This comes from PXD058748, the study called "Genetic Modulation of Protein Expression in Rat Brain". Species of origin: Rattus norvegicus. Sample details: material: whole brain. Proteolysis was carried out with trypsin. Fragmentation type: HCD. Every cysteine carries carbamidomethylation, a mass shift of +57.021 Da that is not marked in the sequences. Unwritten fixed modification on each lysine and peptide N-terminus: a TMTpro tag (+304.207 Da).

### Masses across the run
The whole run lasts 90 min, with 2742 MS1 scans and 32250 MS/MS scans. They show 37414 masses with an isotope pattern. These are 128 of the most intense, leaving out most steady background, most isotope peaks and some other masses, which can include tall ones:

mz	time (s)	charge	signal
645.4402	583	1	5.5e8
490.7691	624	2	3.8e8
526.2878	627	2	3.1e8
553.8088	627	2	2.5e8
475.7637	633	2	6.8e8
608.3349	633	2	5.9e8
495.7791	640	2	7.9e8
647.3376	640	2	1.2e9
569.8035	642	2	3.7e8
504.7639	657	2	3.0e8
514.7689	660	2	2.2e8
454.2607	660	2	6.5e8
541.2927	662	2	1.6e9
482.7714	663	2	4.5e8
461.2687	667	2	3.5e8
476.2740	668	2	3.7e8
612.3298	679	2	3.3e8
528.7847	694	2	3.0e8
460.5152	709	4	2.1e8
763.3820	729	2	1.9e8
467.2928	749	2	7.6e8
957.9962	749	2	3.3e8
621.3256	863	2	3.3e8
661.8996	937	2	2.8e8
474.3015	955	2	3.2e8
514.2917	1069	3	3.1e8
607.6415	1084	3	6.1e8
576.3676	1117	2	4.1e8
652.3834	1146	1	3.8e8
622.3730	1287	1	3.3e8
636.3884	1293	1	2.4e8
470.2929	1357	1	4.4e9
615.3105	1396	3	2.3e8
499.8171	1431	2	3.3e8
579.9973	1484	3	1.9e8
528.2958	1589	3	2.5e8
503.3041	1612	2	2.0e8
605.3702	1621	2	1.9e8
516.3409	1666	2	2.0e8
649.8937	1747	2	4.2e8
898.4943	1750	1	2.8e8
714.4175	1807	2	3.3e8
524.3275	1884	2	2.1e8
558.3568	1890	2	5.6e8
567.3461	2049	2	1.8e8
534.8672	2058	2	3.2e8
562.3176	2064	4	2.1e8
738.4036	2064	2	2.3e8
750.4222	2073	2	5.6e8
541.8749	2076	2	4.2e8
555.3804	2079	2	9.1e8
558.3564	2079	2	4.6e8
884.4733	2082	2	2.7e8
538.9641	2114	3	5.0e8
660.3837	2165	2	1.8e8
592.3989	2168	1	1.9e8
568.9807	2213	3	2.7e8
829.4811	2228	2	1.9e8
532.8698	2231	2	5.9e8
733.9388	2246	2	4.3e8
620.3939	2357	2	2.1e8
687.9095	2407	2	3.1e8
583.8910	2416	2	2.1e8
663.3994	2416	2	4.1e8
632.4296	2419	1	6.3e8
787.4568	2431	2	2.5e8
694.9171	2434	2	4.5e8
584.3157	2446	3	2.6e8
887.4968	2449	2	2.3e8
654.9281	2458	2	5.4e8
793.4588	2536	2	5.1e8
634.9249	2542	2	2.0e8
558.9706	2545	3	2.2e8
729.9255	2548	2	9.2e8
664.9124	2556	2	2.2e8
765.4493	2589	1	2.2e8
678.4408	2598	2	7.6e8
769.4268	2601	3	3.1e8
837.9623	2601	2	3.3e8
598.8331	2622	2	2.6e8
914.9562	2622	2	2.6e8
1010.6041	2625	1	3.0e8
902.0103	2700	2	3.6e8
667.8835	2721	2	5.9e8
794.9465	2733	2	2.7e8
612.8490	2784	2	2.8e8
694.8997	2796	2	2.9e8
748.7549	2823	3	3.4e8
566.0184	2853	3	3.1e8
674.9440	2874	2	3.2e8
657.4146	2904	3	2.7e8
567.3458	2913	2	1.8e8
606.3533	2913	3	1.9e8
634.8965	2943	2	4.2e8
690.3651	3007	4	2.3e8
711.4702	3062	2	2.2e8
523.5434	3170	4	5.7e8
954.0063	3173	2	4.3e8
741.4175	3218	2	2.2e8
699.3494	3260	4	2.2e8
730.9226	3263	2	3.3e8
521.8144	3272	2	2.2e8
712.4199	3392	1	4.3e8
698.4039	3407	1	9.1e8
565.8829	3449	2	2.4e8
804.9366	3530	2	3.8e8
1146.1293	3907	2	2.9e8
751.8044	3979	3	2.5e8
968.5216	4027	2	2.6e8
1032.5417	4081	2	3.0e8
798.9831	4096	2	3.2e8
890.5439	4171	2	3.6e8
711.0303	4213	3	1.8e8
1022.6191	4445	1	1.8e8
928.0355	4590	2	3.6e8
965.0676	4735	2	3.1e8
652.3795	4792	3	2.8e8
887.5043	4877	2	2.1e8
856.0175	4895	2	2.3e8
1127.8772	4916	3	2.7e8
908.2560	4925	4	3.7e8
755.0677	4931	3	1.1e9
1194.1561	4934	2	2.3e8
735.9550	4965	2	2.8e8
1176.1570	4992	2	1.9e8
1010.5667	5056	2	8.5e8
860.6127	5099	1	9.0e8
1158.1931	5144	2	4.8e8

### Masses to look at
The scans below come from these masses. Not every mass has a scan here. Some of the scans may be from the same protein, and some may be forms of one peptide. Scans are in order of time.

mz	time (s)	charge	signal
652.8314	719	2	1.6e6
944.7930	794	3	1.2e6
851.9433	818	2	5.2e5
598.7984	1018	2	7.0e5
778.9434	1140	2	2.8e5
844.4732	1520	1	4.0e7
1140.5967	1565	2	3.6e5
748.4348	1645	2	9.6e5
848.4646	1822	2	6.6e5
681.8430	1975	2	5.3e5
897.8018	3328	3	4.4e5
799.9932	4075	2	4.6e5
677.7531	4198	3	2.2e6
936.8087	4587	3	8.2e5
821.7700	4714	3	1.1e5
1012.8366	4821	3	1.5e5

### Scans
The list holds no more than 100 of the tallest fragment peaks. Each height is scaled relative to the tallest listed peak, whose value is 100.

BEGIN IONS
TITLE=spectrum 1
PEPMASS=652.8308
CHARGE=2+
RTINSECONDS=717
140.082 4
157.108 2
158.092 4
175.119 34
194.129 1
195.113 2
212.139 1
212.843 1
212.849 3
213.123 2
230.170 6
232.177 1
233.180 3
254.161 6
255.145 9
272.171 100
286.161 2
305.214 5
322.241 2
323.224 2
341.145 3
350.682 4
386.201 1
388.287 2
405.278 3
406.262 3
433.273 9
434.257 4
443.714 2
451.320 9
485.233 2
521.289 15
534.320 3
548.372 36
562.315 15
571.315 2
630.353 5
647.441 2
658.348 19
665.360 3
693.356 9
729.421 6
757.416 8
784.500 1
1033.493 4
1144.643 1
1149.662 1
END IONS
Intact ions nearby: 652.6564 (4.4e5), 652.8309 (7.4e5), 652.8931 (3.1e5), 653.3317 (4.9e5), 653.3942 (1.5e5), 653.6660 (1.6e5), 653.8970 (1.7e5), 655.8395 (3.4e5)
Best candidate: QEMPQDPR
Chance of being right: 95%
Other candidates: n/a
Source protein: Small glutamine rich tetratricopeptide repeat co-chaperone alpha (Sgta, A0A8I6A276)
Peak annotations:
- y1-H2O, 157.108
- y1-NH3, 158.092
- y1, 175.119
- y2-H2O, 254.161
- y2-NH3, 255.145
- y2, 272.171
- whole tag, 305.214
- int PQD, 341.145
- a1, 405.278
- b1, 433.273
- a2, 534.320
- b2, 562.315
- a3, 665.360
- b3, 693.356
- b6, 1033.493

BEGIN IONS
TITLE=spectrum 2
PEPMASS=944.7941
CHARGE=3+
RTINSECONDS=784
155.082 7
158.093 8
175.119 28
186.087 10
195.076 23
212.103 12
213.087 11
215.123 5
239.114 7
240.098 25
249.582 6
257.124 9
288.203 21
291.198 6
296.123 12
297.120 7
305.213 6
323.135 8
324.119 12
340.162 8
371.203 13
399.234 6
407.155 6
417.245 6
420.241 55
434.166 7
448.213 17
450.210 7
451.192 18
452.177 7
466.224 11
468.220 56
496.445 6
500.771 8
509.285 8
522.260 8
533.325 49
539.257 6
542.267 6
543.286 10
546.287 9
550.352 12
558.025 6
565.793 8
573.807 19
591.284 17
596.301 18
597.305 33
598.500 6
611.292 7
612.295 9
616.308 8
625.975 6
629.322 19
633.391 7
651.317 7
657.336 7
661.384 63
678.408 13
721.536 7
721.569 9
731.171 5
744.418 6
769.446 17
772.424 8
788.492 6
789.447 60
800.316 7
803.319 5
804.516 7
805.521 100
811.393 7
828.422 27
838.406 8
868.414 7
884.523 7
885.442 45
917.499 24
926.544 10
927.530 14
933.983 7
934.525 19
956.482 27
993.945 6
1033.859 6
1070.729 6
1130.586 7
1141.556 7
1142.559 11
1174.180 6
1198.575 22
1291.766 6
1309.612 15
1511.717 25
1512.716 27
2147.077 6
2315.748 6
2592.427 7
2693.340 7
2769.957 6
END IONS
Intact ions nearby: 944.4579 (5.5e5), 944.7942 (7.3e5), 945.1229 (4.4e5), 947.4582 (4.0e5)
Best candidate: DLQQQM[Oxidation]EQGQQGGQAGPGQEELR
Chance of being right: 90%
Other candidates: n/a
Source protein: Spectrin repeat containing nuclear envelope protein 1 (Syne1, A0ABK0LEP2)
Peak annotations:
- y1-NH3, 158.093
- y1, 175.119
- int GPG, 212.103
- int GQA, 257.124
- y2, 288.203
- whole tag, 305.213
- int GPGQ, 340.162
- y3-H2O, 399.234
- y3, 417.245
- b1, 420.241
- b2, 533.325
- y4, 546.287
- y12-NH3++, 591.284
- a3, 633.391
- b3, 661.384
- b4, 789.447
- y7-NH3, 811.393
- y7, 828.422
- y8-NH3, 868.414
- y8, 885.442
- b5, 917.499
- y9, 956.482
- y11, 1141.556
- y12, 1198.575
- y13-NH3, 1309.612
- y15, 1511.717
- y15 isotope, 1512.716

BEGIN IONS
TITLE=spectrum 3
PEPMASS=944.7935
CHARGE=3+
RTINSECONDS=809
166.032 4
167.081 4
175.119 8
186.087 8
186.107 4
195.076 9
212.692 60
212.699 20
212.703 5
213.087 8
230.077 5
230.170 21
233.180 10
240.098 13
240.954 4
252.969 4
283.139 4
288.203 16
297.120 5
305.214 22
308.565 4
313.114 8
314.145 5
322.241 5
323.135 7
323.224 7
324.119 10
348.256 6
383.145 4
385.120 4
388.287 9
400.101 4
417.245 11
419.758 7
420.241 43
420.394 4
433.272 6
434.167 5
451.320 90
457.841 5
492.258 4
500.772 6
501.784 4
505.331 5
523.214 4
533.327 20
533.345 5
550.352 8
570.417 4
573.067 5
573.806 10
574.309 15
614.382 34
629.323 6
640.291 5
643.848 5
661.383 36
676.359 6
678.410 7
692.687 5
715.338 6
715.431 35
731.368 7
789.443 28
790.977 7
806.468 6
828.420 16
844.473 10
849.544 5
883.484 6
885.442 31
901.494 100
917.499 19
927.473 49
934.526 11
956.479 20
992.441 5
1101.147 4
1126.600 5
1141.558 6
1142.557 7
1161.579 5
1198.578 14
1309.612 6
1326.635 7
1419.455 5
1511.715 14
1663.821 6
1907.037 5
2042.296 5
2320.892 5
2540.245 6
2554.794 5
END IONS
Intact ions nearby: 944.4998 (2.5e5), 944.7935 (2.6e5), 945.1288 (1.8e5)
Same precursor as scan 2 and at about the same time. Shared peaks include that scan's y2, y3, y7, y8, y9, y11, y12 and y15.
Best candidate: DLQQQM[Oxidation]EQGQQGGQAGPGQEELR
Chance of being right: 90%
Other candidates: n/a
Source protein: Spectrin repeat containing nuclear envelope protein 1 (Syne1, A0ABK0LEP2)
Peak annotations:
- y1, 175.119
- int PGQ, 283.139
- y2, 288.203
- whole tag, 305.214
- int QGQ, 314.145
- y3, 417.245
- b1, 420.241
- a2, 505.331
- b2, 533.327
- b3, 661.383
- y6, 731.368
- b4, 789.443
- y7, 828.420
- y8, 885.442
- b5, 917.499
- y9, 956.479
- y11, 1141.558
- y11 isotope, 1142.557
- y12, 1198.578
- y13-NH3, 1309.612
- y13, 1326.635
- y15, 1511.715

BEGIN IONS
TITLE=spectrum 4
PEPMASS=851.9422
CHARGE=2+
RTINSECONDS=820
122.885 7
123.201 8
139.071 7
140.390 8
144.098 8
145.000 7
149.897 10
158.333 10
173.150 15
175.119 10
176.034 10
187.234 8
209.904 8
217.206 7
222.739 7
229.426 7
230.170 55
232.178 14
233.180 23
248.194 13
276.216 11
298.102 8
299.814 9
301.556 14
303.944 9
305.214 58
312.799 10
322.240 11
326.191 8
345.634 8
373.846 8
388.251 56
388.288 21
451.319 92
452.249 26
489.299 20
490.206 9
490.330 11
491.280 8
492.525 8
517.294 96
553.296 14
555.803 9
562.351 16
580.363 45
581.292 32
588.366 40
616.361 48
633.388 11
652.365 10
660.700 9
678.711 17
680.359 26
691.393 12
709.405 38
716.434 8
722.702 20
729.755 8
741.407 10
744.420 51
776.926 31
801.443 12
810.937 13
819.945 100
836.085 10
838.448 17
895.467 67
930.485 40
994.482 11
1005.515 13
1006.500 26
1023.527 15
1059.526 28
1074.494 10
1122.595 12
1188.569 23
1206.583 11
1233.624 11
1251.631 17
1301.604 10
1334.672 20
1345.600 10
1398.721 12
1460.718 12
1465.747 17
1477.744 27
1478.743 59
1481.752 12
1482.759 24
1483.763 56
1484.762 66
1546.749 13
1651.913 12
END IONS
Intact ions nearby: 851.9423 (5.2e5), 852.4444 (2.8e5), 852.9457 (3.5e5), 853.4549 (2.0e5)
Best candidate: M[Oxidation]EVQGEEEK
Chance of being right: 99%
Other candidates: n/a
Source protein: Peroxisomal membrane protein PEX14 (Pex14, Q642G4)
Peak annotations:
- whole tag, 305.214
- y1, 451.319
- b1, 452.249
- b2-CH4SO, 517.294
- a2, 553.296
- y2-H2O, 562.351
- y2, 580.363
- b2, 581.292
- b3-CH4SO, 616.361
- a3, 652.365
- b3, 680.359
- y3-H2O, 691.393
- y3, 709.405
- b4-CH4SO, 744.420
- b5-CH4SO, 801.443
- p-CH4SO++, 819.945
- y4, 838.448
- y5, 895.467
- b6-CH4SO, 930.485
- b6, 994.482
- y6-H2O, 1005.515
- y6-NH3, 1006.500
- y6, 1023.527
- b7-CH4SO, 1059.526
- y7, 1122.595
- b8-CH4SO, 1188.569
- y8-H2O, 1233.624
- y8, 1251.631

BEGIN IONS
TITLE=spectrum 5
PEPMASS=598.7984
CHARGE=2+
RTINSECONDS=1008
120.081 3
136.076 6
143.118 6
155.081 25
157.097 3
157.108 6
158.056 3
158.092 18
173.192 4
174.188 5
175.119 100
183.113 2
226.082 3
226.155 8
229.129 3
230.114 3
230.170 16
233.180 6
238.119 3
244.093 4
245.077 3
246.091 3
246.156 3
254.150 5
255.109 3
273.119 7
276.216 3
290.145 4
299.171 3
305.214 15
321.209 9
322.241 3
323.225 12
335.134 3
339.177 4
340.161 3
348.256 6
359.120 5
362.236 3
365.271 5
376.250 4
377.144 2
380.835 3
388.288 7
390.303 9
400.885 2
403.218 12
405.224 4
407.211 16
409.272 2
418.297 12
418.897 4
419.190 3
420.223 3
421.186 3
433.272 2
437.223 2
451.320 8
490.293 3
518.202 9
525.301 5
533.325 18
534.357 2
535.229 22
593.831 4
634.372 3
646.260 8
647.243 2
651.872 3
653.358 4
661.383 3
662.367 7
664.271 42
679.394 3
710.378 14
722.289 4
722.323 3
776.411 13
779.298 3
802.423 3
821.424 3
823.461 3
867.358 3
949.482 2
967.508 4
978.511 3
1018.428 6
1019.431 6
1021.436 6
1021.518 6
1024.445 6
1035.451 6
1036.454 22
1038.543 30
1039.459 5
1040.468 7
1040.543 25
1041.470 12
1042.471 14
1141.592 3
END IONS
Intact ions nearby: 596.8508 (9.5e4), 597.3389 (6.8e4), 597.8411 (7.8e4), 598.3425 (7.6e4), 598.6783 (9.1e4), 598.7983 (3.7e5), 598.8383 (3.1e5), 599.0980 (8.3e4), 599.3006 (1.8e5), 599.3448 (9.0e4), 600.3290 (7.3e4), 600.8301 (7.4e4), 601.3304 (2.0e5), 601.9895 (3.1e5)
Best candidate: IDENMDR
Chance of being right: 99%
Other candidates: n/a
Source protein: Spectrin repeat containing nuclear envelope protein 1 (Syne1, A0ABK0LEP2)
Peak annotations:
- y1-H2O, 157.108
- y1-NH3, 158.092
- y1, 175.119
- y2-NH3, 273.119
- y2, 290.145
- whole tag, 305.214
- int DEN, 359.120
- a1, 390.303
- b1, 418.297
- y3, 421.186
- y4-NH3, 518.202
- b2, 533.325
- y4, 535.229
- a3, 634.372
- y5-H2O, 646.260
- y5-NH3, 647.243
- b3, 662.367
- y5, 664.271
- b4, 776.411
- y6, 779.298

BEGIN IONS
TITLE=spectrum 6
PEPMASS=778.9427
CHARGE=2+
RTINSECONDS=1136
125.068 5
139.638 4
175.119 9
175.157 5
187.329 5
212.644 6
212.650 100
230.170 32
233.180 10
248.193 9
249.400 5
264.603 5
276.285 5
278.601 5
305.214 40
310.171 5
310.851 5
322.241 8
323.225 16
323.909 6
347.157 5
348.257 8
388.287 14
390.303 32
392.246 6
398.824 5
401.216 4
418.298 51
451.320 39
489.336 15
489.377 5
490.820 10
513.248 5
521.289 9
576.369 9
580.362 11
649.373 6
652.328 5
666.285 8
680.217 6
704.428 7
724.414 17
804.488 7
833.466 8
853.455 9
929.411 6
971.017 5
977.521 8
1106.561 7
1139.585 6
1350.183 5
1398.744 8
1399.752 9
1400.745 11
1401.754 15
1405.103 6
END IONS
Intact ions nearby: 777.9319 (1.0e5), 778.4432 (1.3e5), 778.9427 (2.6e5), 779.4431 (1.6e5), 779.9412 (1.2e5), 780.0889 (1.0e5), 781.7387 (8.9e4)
Best candidate: LASQEGSEK
Chance of being right: 99%
Other candidates: n/a
Source protein: Spectrin repeat containing nuclear envelope protein 1 (Syne1, A0ABK0LEP2)
Peak annotations:
- whole tag, 305.214
- a1, 390.303
- b1, 418.298
- y1, 451.320
- b2, 489.336
- b3, 576.369
- y2, 580.362
- b4, 704.428
- y4, 724.414
- b5, 833.466
- y5, 853.455
- b7, 977.521
- b8, 1106.561
- y8, 1139.585

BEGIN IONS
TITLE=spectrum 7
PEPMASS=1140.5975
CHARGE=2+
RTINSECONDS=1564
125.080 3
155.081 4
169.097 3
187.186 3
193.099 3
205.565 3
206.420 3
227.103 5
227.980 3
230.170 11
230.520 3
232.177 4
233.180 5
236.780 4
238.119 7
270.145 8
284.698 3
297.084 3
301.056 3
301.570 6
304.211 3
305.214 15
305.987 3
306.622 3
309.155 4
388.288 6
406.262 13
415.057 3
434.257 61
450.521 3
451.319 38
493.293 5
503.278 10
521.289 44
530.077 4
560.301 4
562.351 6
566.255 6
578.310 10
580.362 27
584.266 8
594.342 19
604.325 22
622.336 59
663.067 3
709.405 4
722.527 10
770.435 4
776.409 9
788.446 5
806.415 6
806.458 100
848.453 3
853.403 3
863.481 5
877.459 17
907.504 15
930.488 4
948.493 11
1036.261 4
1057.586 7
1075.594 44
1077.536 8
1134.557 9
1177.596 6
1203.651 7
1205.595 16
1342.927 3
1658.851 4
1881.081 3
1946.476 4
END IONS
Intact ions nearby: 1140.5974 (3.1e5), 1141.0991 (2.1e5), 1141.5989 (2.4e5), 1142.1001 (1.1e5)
Best candidate: ESTPGTAEGAPATPEEK
Chance of being right: 99%
Other candidates: n/a
Source protein: Small muscular protein (Smpx, Q925F0)
Peak annotations:
- int PG, 155.081
- int AP, 169.097
- int PE, 227.103
- int PAT, 270.145
- whole tag, 305.214
- a1, 406.262
- b1, 434.257
- y1, 451.319
- a2, 493.293
- b2-H2O, 503.278
- b2, 521.289
- y2-H2O, 562.351
- y2, 580.362
- a3, 594.342
- b3-H2O, 604.325
- b3, 622.336
- y3, 709.405
- b5, 776.409
- y4-H2O, 788.446
- y4, 806.458
- b6, 877.459
- y5, 907.504
- b7-H2O, 930.488
- b7, 948.493
- y7-H2O, 1057.586
- y7, 1075.594
- b8, 1077.536
- b9, 1134.557
- a10, 1177.596
- y9, 1203.651
- b10, 1205.595
- y14, 1658.851

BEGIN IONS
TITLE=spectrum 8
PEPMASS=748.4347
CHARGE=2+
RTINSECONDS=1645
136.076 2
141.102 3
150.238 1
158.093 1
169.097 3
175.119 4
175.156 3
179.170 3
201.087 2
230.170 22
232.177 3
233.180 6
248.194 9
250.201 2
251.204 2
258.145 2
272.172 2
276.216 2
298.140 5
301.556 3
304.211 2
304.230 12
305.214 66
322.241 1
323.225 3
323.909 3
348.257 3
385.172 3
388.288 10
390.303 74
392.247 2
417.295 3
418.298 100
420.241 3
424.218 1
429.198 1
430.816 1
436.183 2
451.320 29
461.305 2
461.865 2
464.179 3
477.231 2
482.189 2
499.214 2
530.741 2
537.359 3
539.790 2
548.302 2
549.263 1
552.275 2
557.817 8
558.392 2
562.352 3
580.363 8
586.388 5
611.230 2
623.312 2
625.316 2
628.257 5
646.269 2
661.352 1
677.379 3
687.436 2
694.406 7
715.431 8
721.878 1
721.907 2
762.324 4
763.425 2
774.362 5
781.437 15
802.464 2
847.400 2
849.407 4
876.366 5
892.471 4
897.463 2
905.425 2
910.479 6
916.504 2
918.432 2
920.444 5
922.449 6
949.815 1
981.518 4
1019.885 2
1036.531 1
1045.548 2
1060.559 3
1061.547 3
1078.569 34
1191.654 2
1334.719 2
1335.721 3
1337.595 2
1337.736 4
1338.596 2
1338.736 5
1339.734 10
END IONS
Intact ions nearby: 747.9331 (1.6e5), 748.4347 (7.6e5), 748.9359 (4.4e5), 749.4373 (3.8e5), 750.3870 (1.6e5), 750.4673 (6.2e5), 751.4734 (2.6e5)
Best candidate: LPAESNEK
Chance of being right: 99%
Other candidates: n/a
Source protein: Oxysterol-binding protein (Osbp, D4A9D8)
Peak annotations:
- int PA-CO, 141.102
- int PA, 169.097
- int AE, 201.087
- int PAE, 298.140
- whole tag, 305.214
- int PAES, 385.172
- a1, 390.303
- b1, 418.298
- y1, 451.320
- int PAESN, 499.214
- y7++, 539.790
- a3, 558.392
- y2-H2O, 562.352
- y2, 580.363
- b3, 586.388
- int PAESNE, 628.257
- y3-NH3, 677.379
- a4, 687.436
- y3, 694.406
- b4, 715.431
- y4-H2O, 763.425
- y4, 781.437
- b5, 802.464
- y5-H2O, 892.471
- y5, 910.479
- b6, 916.504
- y6, 981.518
- b7, 1045.548
- y7-H2O, 1060.559
- y7-NH3, 1061.547
- y7, 1078.569

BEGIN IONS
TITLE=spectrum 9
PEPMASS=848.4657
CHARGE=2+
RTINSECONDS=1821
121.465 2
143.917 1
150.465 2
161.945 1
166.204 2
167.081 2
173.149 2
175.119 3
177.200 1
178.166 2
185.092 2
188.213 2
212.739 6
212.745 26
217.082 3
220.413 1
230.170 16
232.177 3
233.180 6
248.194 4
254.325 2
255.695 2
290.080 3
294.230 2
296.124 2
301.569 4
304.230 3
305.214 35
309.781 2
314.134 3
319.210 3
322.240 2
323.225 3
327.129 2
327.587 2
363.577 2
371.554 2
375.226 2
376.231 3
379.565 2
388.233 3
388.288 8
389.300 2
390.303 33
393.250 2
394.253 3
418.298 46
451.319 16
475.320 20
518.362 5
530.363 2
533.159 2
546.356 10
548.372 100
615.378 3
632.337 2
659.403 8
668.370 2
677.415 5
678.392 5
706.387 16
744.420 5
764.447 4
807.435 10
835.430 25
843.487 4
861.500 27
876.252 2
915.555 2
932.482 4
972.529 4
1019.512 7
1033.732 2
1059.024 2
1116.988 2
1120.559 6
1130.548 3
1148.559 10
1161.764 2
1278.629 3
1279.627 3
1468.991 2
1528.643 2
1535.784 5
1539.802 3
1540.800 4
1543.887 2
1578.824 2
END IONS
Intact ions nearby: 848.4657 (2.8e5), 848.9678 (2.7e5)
Best candidate: IGACEPSEPK
Chance of being right: 99%
Other candidates: n/a
Source protein: ATP-dependent RNA helicase DHX29 (Dhx29, D3ZHW0)
Peak annotations:
- int PS-H2O, 167.081
- int PS, 185.092
- int SE, 217.082
- int CE, 290.080
- int EPS-H2O, 296.124
- whole tag, 305.214
- int EPS, 314.134
- a1, 390.303
- b1, 418.298
- y1, 451.319
- b2, 475.320
- a3, 518.362
- y2-H2O, 530.363
- b3, 546.356
- y2, 548.372
- y3-H2O, 659.403
- y3, 677.415
- a4, 678.392
- b4, 706.387
- y4, 764.447
- a5, 807.435
- b5, 835.430
- y5-H2O, 843.487
- y5, 861.500
- b6, 932.482
- y6-H2O, 972.529
- b7, 1019.512
- a8, 1120.559
- b8-H2O, 1130.548
- b8, 1148.559
- y9, 1278.629
- y9 isotope, 1279.627

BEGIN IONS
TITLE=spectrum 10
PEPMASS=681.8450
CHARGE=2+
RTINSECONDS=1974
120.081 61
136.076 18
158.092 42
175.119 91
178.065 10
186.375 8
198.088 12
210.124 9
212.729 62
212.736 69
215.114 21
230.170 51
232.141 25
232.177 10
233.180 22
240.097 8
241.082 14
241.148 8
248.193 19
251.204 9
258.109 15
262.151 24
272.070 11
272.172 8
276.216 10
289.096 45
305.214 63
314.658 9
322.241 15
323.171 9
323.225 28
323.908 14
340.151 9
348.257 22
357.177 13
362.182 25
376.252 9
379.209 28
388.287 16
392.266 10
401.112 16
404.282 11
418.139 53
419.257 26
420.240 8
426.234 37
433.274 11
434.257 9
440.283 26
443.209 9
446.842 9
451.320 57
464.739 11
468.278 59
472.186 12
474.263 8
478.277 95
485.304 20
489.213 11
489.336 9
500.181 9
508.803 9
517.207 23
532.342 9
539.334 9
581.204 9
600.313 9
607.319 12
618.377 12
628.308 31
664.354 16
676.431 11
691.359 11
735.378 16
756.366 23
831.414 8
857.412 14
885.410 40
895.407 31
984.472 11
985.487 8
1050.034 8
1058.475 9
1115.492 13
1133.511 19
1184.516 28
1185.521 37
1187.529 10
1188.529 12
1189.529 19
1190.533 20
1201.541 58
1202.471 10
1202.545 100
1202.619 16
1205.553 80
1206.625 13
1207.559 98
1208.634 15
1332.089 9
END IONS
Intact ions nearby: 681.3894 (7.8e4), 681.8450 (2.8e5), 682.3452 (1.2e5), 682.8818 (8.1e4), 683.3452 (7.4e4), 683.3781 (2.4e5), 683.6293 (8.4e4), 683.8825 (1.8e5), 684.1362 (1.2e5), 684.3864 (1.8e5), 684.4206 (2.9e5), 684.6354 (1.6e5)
Best candidate: YCQEVFGR
Chance of being right: 99%
Other candidates: n/a
Source protein: Spectrin repeat containing nuclear envelope protein 1 (Syne1, A0ABK0LEP2)
Peak annotations:
- immonium F, 120.081
- immonium Y, 136.076
- y1-NH3, 158.092
- y1, 175.119
- y2-NH3, 215.114
- y2, 232.141
- whole tag, 305.214
- int QEV, 357.177
- y3-NH3, 362.182
- y3, 379.209
- int CQE, 418.139
- a1, 440.283
- b1, 468.278
- y4, 478.277
- int CQEV, 517.207
- a2, 600.313
- y5, 607.319
- b2, 628.308
- y6, 735.378
- b3, 756.366
- a4, 857.412
- b4, 885.410
- y7, 895.407
- b5, 984.472

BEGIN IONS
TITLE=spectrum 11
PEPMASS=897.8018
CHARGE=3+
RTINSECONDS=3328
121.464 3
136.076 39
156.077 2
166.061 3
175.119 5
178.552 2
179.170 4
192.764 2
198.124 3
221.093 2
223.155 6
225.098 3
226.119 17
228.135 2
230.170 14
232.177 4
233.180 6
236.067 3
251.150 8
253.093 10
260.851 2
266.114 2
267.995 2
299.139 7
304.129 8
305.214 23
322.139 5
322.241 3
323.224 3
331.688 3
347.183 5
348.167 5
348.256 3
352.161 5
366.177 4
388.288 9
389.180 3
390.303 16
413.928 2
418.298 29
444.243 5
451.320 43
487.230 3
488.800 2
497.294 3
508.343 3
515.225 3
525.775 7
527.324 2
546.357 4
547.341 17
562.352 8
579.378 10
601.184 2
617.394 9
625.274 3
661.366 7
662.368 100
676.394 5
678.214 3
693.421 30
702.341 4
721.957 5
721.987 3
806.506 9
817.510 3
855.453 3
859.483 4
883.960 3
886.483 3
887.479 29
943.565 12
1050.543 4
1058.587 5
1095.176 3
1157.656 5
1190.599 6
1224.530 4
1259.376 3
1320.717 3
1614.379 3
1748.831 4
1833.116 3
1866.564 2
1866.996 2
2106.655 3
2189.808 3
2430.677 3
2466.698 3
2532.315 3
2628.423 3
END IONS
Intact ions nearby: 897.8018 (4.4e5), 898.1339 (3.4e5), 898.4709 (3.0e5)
Best candidate: IEDPQYGTYYVDHLNQK
Chance of being right: 99%
Other candidates: n/a
Source protein: Membrane-associated guanylate kinase, WW and PDZ domain-containing protein 3 (Magi3, Q9JK71)
Peak annotations:
- immonium Y, 136.076
- int PQ-CO, 198.124
- int YG, 221.093
- int HL-CO, 223.155
- int DH-CO, 225.098
- int PQ, 226.119
- int LN, 228.135
- int HL, 251.150
- int DH, 253.093
- int YGT-H2O, 304.129
- whole tag, 305.214
- int YGT, 322.139
- int VDH, 352.161
- int DHL, 366.177
- int PQY, 389.180
- a1, 390.303
- b1, 418.298
- y1, 451.320
- int YVDH, 515.225
- b2, 547.341
- y2-NH3, 562.352
- y2, 579.378
- b3, 662.368
- y3-NH3, 676.394
- y3, 693.421
- y4, 806.506
- a5, 859.483
- b5, 887.479
- y5, 943.565
- b6, 1050.543
- y6, 1058.587
- y7, 1157.656
- b8-H2O, 1190.599
- y8, 1320.717
- b12, 1748.831

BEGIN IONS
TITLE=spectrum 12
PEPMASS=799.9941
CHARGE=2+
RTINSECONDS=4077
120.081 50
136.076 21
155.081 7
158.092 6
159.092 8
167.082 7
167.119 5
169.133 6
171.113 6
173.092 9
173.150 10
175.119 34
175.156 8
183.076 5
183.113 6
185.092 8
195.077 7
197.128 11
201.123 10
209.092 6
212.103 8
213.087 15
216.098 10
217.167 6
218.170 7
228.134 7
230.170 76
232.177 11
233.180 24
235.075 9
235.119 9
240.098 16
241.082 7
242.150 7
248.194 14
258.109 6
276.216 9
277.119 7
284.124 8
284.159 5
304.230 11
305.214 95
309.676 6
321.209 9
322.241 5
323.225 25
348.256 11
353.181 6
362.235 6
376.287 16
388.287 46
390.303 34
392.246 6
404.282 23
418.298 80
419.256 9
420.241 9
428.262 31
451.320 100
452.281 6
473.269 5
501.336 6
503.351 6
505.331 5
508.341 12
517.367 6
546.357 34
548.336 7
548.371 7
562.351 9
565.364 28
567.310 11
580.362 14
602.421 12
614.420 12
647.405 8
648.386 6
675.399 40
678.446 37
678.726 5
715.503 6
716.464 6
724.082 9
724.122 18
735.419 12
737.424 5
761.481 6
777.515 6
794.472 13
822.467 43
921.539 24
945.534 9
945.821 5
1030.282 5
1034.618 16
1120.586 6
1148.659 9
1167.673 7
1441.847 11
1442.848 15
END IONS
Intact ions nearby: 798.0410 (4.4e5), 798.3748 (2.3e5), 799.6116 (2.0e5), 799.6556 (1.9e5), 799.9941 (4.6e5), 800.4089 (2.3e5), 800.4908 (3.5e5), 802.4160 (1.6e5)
Best candidate: LQEFVLNK
Chance of being right: 90%
Other candidates: n/a
Source protein: Histone deacetylase 4 (Hdac4, Q99P99)
Peak annotations:
- immonium F, 120.081
- whole tag, 305.214
- a1, 390.303
- b1, 418.298
- y1, 451.320
- b2, 546.357
- y2-NH3, 548.336
- y2, 565.364
- a3, 647.405
- b3, 675.399
- y3, 678.446
- y4, 777.515
- a4, 794.472
- b4, 822.467
- b5, 921.539
- b6, 1034.618
- b7, 1148.659

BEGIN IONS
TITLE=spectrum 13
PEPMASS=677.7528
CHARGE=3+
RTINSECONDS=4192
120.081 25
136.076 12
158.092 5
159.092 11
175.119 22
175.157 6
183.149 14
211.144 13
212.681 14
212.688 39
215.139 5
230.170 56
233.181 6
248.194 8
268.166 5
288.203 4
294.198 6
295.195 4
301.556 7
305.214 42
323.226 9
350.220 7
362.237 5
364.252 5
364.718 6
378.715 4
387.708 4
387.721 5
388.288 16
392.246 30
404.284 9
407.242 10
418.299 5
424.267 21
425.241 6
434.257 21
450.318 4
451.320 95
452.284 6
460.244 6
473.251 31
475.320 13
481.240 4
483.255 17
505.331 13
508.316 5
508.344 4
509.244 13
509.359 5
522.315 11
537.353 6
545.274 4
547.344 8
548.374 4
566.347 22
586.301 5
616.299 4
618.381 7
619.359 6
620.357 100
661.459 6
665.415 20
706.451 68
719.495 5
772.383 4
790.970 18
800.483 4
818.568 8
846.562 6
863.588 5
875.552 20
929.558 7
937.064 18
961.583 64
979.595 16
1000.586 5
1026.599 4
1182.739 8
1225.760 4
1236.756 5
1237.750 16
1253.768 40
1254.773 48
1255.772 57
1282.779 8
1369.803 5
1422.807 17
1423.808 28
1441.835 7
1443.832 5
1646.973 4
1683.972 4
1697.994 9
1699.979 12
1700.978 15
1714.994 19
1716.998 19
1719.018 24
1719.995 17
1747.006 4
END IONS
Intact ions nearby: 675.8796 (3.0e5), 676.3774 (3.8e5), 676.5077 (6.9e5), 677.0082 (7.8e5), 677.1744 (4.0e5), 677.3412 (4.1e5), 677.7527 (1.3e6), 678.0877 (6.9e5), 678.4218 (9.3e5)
Best candidate: SIDGPIRLPIVDK
Chance of being right: 99%
Other candidates: n/a
Source protein: G1 to S phase transition 2 (Gspt2, A0A096MJE3)
Peak annotations:
- int GPI, 268.166
- whole tag, 305.214
- a1, 364.252
- b1, 392.246
- int GPIR, 424.267
- int PIVD, 425.241
- y1, 451.320
- b2, 505.331
- b7++, 522.315
- y12+++, 547.344
- y2, 566.347
- b9-H2O++, 618.381
- b3, 620.357
- y3, 665.415
- y10++, 706.451
- b12++, 790.970
- y5, 875.552
- b7-NH3, 1026.599

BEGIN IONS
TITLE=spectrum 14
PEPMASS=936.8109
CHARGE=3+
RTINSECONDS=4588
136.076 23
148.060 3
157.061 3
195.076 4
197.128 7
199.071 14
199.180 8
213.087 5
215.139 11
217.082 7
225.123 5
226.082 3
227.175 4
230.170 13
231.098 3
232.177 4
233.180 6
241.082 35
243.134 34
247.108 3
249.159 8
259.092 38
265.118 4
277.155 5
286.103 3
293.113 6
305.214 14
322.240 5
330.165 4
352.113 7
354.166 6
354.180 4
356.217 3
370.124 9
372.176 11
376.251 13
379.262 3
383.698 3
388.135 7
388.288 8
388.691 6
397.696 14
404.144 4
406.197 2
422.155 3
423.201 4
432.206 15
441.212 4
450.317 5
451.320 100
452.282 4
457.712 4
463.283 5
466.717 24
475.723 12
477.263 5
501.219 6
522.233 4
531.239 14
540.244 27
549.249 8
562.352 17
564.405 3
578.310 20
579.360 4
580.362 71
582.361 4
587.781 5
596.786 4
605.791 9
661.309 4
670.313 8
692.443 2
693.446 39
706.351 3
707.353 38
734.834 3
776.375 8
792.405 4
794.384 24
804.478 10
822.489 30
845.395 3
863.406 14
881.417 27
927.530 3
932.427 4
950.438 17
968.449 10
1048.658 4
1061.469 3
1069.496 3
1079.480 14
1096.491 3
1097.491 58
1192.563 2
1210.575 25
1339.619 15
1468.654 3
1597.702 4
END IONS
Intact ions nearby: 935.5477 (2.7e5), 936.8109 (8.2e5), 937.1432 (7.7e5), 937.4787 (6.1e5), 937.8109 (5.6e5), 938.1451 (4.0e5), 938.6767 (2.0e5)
Best candidate: ASDESSSELEEEYLIELEK
Chance of being right: 99%
Other candidates: n/a
Source protein: Tetratricopeptide repeat domain 1 (Ttc1, A0ABK0LFF9)
Peak annotations:
- immonium Y, 136.076
- int ES-H2O, 199.071
- int LI-CO, 199.180
- int EL-CO, 215.139
- int ES, 217.082
- int EL-H2O, 225.123
- int LI, 227.175
- int EE-CO, 231.098
- int EE-H2O, 241.082
- int EL, 243.134
- int YL-CO, 249.159
- int EE, 259.092
- int EY-CO, 265.118
- int YL, 277.155
- int EY, 293.113
- whole tag, 305.214
- int SEL, 330.165
- int ELE-H2O, 354.166
- int LIE, 356.217
- int EEE-H2O, 370.124
- int ELE, 372.176
- b1, 376.251
- int EEE, 388.135
- int EEY-H2O, 404.144
- int EYL, 406.197
- int EEY, 422.155
- y1, 451.320
- b2, 463.283
- int ELEE, 501.219
- y2-H2O, 562.352
- b3, 578.310
- y2, 580.362
- y3, 693.446
- b4, 707.353
- b5-H2O, 776.375
- b5, 794.384
- y4-H2O, 804.478
- y4, 822.489
- b6-H2O, 863.406
- b6, 881.417
- b7-H2O, 950.438
- b7, 968.449
- y6, 1048.658
- a8, 1069.496
- b8-H2O, 1079.480
- b8, 1097.491
- b9-H2O, 1192.563
- b9, 1210.575
- b10, 1339.619
- b11, 1468.654
- b12, 1597.702

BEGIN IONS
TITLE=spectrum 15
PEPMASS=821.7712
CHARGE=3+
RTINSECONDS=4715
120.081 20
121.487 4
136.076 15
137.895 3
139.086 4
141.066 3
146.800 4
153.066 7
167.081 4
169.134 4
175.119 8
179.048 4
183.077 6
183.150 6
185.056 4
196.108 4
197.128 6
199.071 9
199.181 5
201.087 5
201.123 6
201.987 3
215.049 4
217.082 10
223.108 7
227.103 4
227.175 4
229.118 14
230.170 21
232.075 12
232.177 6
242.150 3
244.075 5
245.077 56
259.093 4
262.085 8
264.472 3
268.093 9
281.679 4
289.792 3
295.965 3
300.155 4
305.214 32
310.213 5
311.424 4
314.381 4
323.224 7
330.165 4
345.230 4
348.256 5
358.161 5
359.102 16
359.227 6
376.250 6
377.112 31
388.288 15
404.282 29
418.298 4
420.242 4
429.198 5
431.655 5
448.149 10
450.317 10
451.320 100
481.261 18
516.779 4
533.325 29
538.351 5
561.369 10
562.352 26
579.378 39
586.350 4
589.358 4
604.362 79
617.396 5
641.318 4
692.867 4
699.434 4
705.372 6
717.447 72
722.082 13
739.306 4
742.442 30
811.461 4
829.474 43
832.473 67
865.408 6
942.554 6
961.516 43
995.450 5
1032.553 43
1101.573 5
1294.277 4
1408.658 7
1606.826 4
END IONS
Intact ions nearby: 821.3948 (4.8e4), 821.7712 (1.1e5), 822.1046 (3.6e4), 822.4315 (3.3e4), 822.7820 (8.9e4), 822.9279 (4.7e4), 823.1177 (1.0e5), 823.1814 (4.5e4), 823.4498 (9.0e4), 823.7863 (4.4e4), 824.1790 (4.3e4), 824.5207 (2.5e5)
Best candidate: VEALDEACTDLLSYQK
Chance of being right: 99%
Other candidates: n/a
Source protein: Phosphorylase b kinase regulatory subunit (Phka1, A0A096MJF7)
Peak annotations:
- immonium Y, 136.076
- int EA-H2O, 183.077
- int TD-H2O, 199.071
- int LL-CO, 199.181
- int EA, 201.087
- int LS, 201.123
- int TD, 217.082
- int LL, 227.175
- int LD, 229.118
- int AC, 232.075
- int CT-H2O, 244.075
- int DE, 245.077
- int CT, 262.085
- y2-NH3++, 281.679
- int ALD, 300.155
- whole tag, 305.214
- int TDL, 330.165
- int LDE, 358.161
- int CTD-H2O, 359.102
- int CTD, 377.112
- b1, 404.282
- int EALD, 429.198
- int ACTD, 448.149
- y1, 451.320
- b2, 533.325
- y2-H2O, 561.369
- y2-NH3, 562.352
- y2, 579.378
- b3-H2O, 586.350
- b3, 604.362
- b4-H2O, 699.434
- b4, 717.447
- y3, 742.442
- y4-H2O, 811.461
- y4, 829.474
- b5, 832.473
- y5, 942.554
- b6, 961.516
- b7, 1032.553
- b10, 1408.658

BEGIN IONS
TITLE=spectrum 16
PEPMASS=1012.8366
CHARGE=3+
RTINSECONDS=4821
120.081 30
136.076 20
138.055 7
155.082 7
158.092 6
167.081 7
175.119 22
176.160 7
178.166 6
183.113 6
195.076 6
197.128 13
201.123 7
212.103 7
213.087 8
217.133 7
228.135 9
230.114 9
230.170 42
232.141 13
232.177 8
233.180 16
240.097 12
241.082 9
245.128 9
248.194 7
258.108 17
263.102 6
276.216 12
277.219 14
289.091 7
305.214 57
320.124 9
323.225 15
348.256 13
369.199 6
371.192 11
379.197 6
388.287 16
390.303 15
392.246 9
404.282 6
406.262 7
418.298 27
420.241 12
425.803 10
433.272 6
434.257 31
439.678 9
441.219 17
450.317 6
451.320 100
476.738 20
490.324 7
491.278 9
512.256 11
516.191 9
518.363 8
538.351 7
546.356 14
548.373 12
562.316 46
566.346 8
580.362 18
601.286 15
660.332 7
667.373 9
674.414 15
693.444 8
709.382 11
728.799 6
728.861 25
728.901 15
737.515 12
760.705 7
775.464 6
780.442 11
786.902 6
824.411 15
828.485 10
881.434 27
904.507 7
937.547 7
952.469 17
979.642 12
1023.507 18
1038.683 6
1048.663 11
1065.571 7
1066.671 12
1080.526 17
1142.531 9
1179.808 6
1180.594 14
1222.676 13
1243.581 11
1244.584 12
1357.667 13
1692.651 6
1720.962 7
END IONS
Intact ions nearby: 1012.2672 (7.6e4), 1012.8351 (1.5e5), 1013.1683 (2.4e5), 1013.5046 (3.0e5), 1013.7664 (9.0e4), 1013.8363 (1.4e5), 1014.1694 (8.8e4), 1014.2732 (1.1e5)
Best candidate: EGAFDGAAGVQELMLTGNQLETMHGR
Chance of being right: 99%
Other candidates: n/a
Source protein: Slit homolog 3 protein (Slit3, O88280)
Peak annotations:
- immonium F, 120.081
- y1-NH3, 158.092
- y1, 175.119
- int AGV, 228.135
- y2, 232.141
- whole tag, 305.214
- int FDG, 320.124
- y3, 369.199
- int QEL, 371.192
- a1, 406.262
- b1, 434.257
- b2, 491.278
- b3, 562.316
- y5, 601.286
- b4, 709.382
- b5, 824.411
- b6, 881.434
- b7, 952.469
- b8, 1023.507
- b9, 1080.526
- y10, 1142.531
- y11, 1243.581
- y11 isotope, 1244.584

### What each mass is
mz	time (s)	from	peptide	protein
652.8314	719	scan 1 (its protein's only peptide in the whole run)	QEMPQDPR	Sgta (rests on one peptide)
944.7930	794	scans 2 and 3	DLQQQM[Oxidation]EQGQQGGQAGPGQEELR	Syne1
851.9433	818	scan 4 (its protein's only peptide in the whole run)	M[Oxidation]EVQGEEEK	Pex14 (rests on one peptide)
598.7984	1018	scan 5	IDENMDR	Syne1
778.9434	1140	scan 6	LASQEGSEK	Syne1
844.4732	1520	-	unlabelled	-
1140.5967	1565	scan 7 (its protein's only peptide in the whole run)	ESTPGTAEGAPATPEEK	Smpx (rests on one peptide)
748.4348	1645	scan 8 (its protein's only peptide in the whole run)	LPAESNEK	Osbp (rests on one peptide)
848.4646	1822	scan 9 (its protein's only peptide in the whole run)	IGACEPSEPK	Dhx29 (rests on one peptide)
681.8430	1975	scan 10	YCQEVFGR	Syne1
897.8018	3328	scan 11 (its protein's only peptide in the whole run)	IEDPQYGTYYVDHLNQK	Magi3 (rests on one peptide)
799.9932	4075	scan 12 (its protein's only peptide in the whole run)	LQEFVLNK	Hdac4 (rests on one peptide)
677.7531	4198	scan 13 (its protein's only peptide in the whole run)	SIDGPIRLPIVDK	Gspt2 (rests on one peptide)
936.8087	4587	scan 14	ASDESSSELEEEYLIELEK	Ttc1
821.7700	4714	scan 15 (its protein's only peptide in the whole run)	VEALDEACTDLLSYQK	Phka1 (rests on one peptide)
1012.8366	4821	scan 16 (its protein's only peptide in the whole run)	EGAFDGAAGVQELMLTGNQLETMHGR	Slit3 (rests on one peptide)

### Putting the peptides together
- Scans 2, 3, 5, 6 and 10: 4 peptides of Spectrin repeat containing nuclear envelope protein 1 (Syne1, A0ABK0LEP2). These scans cover residues 1038-1046, 1281-1303, 2173-2179 and 8198-8205 of its 8820 residues.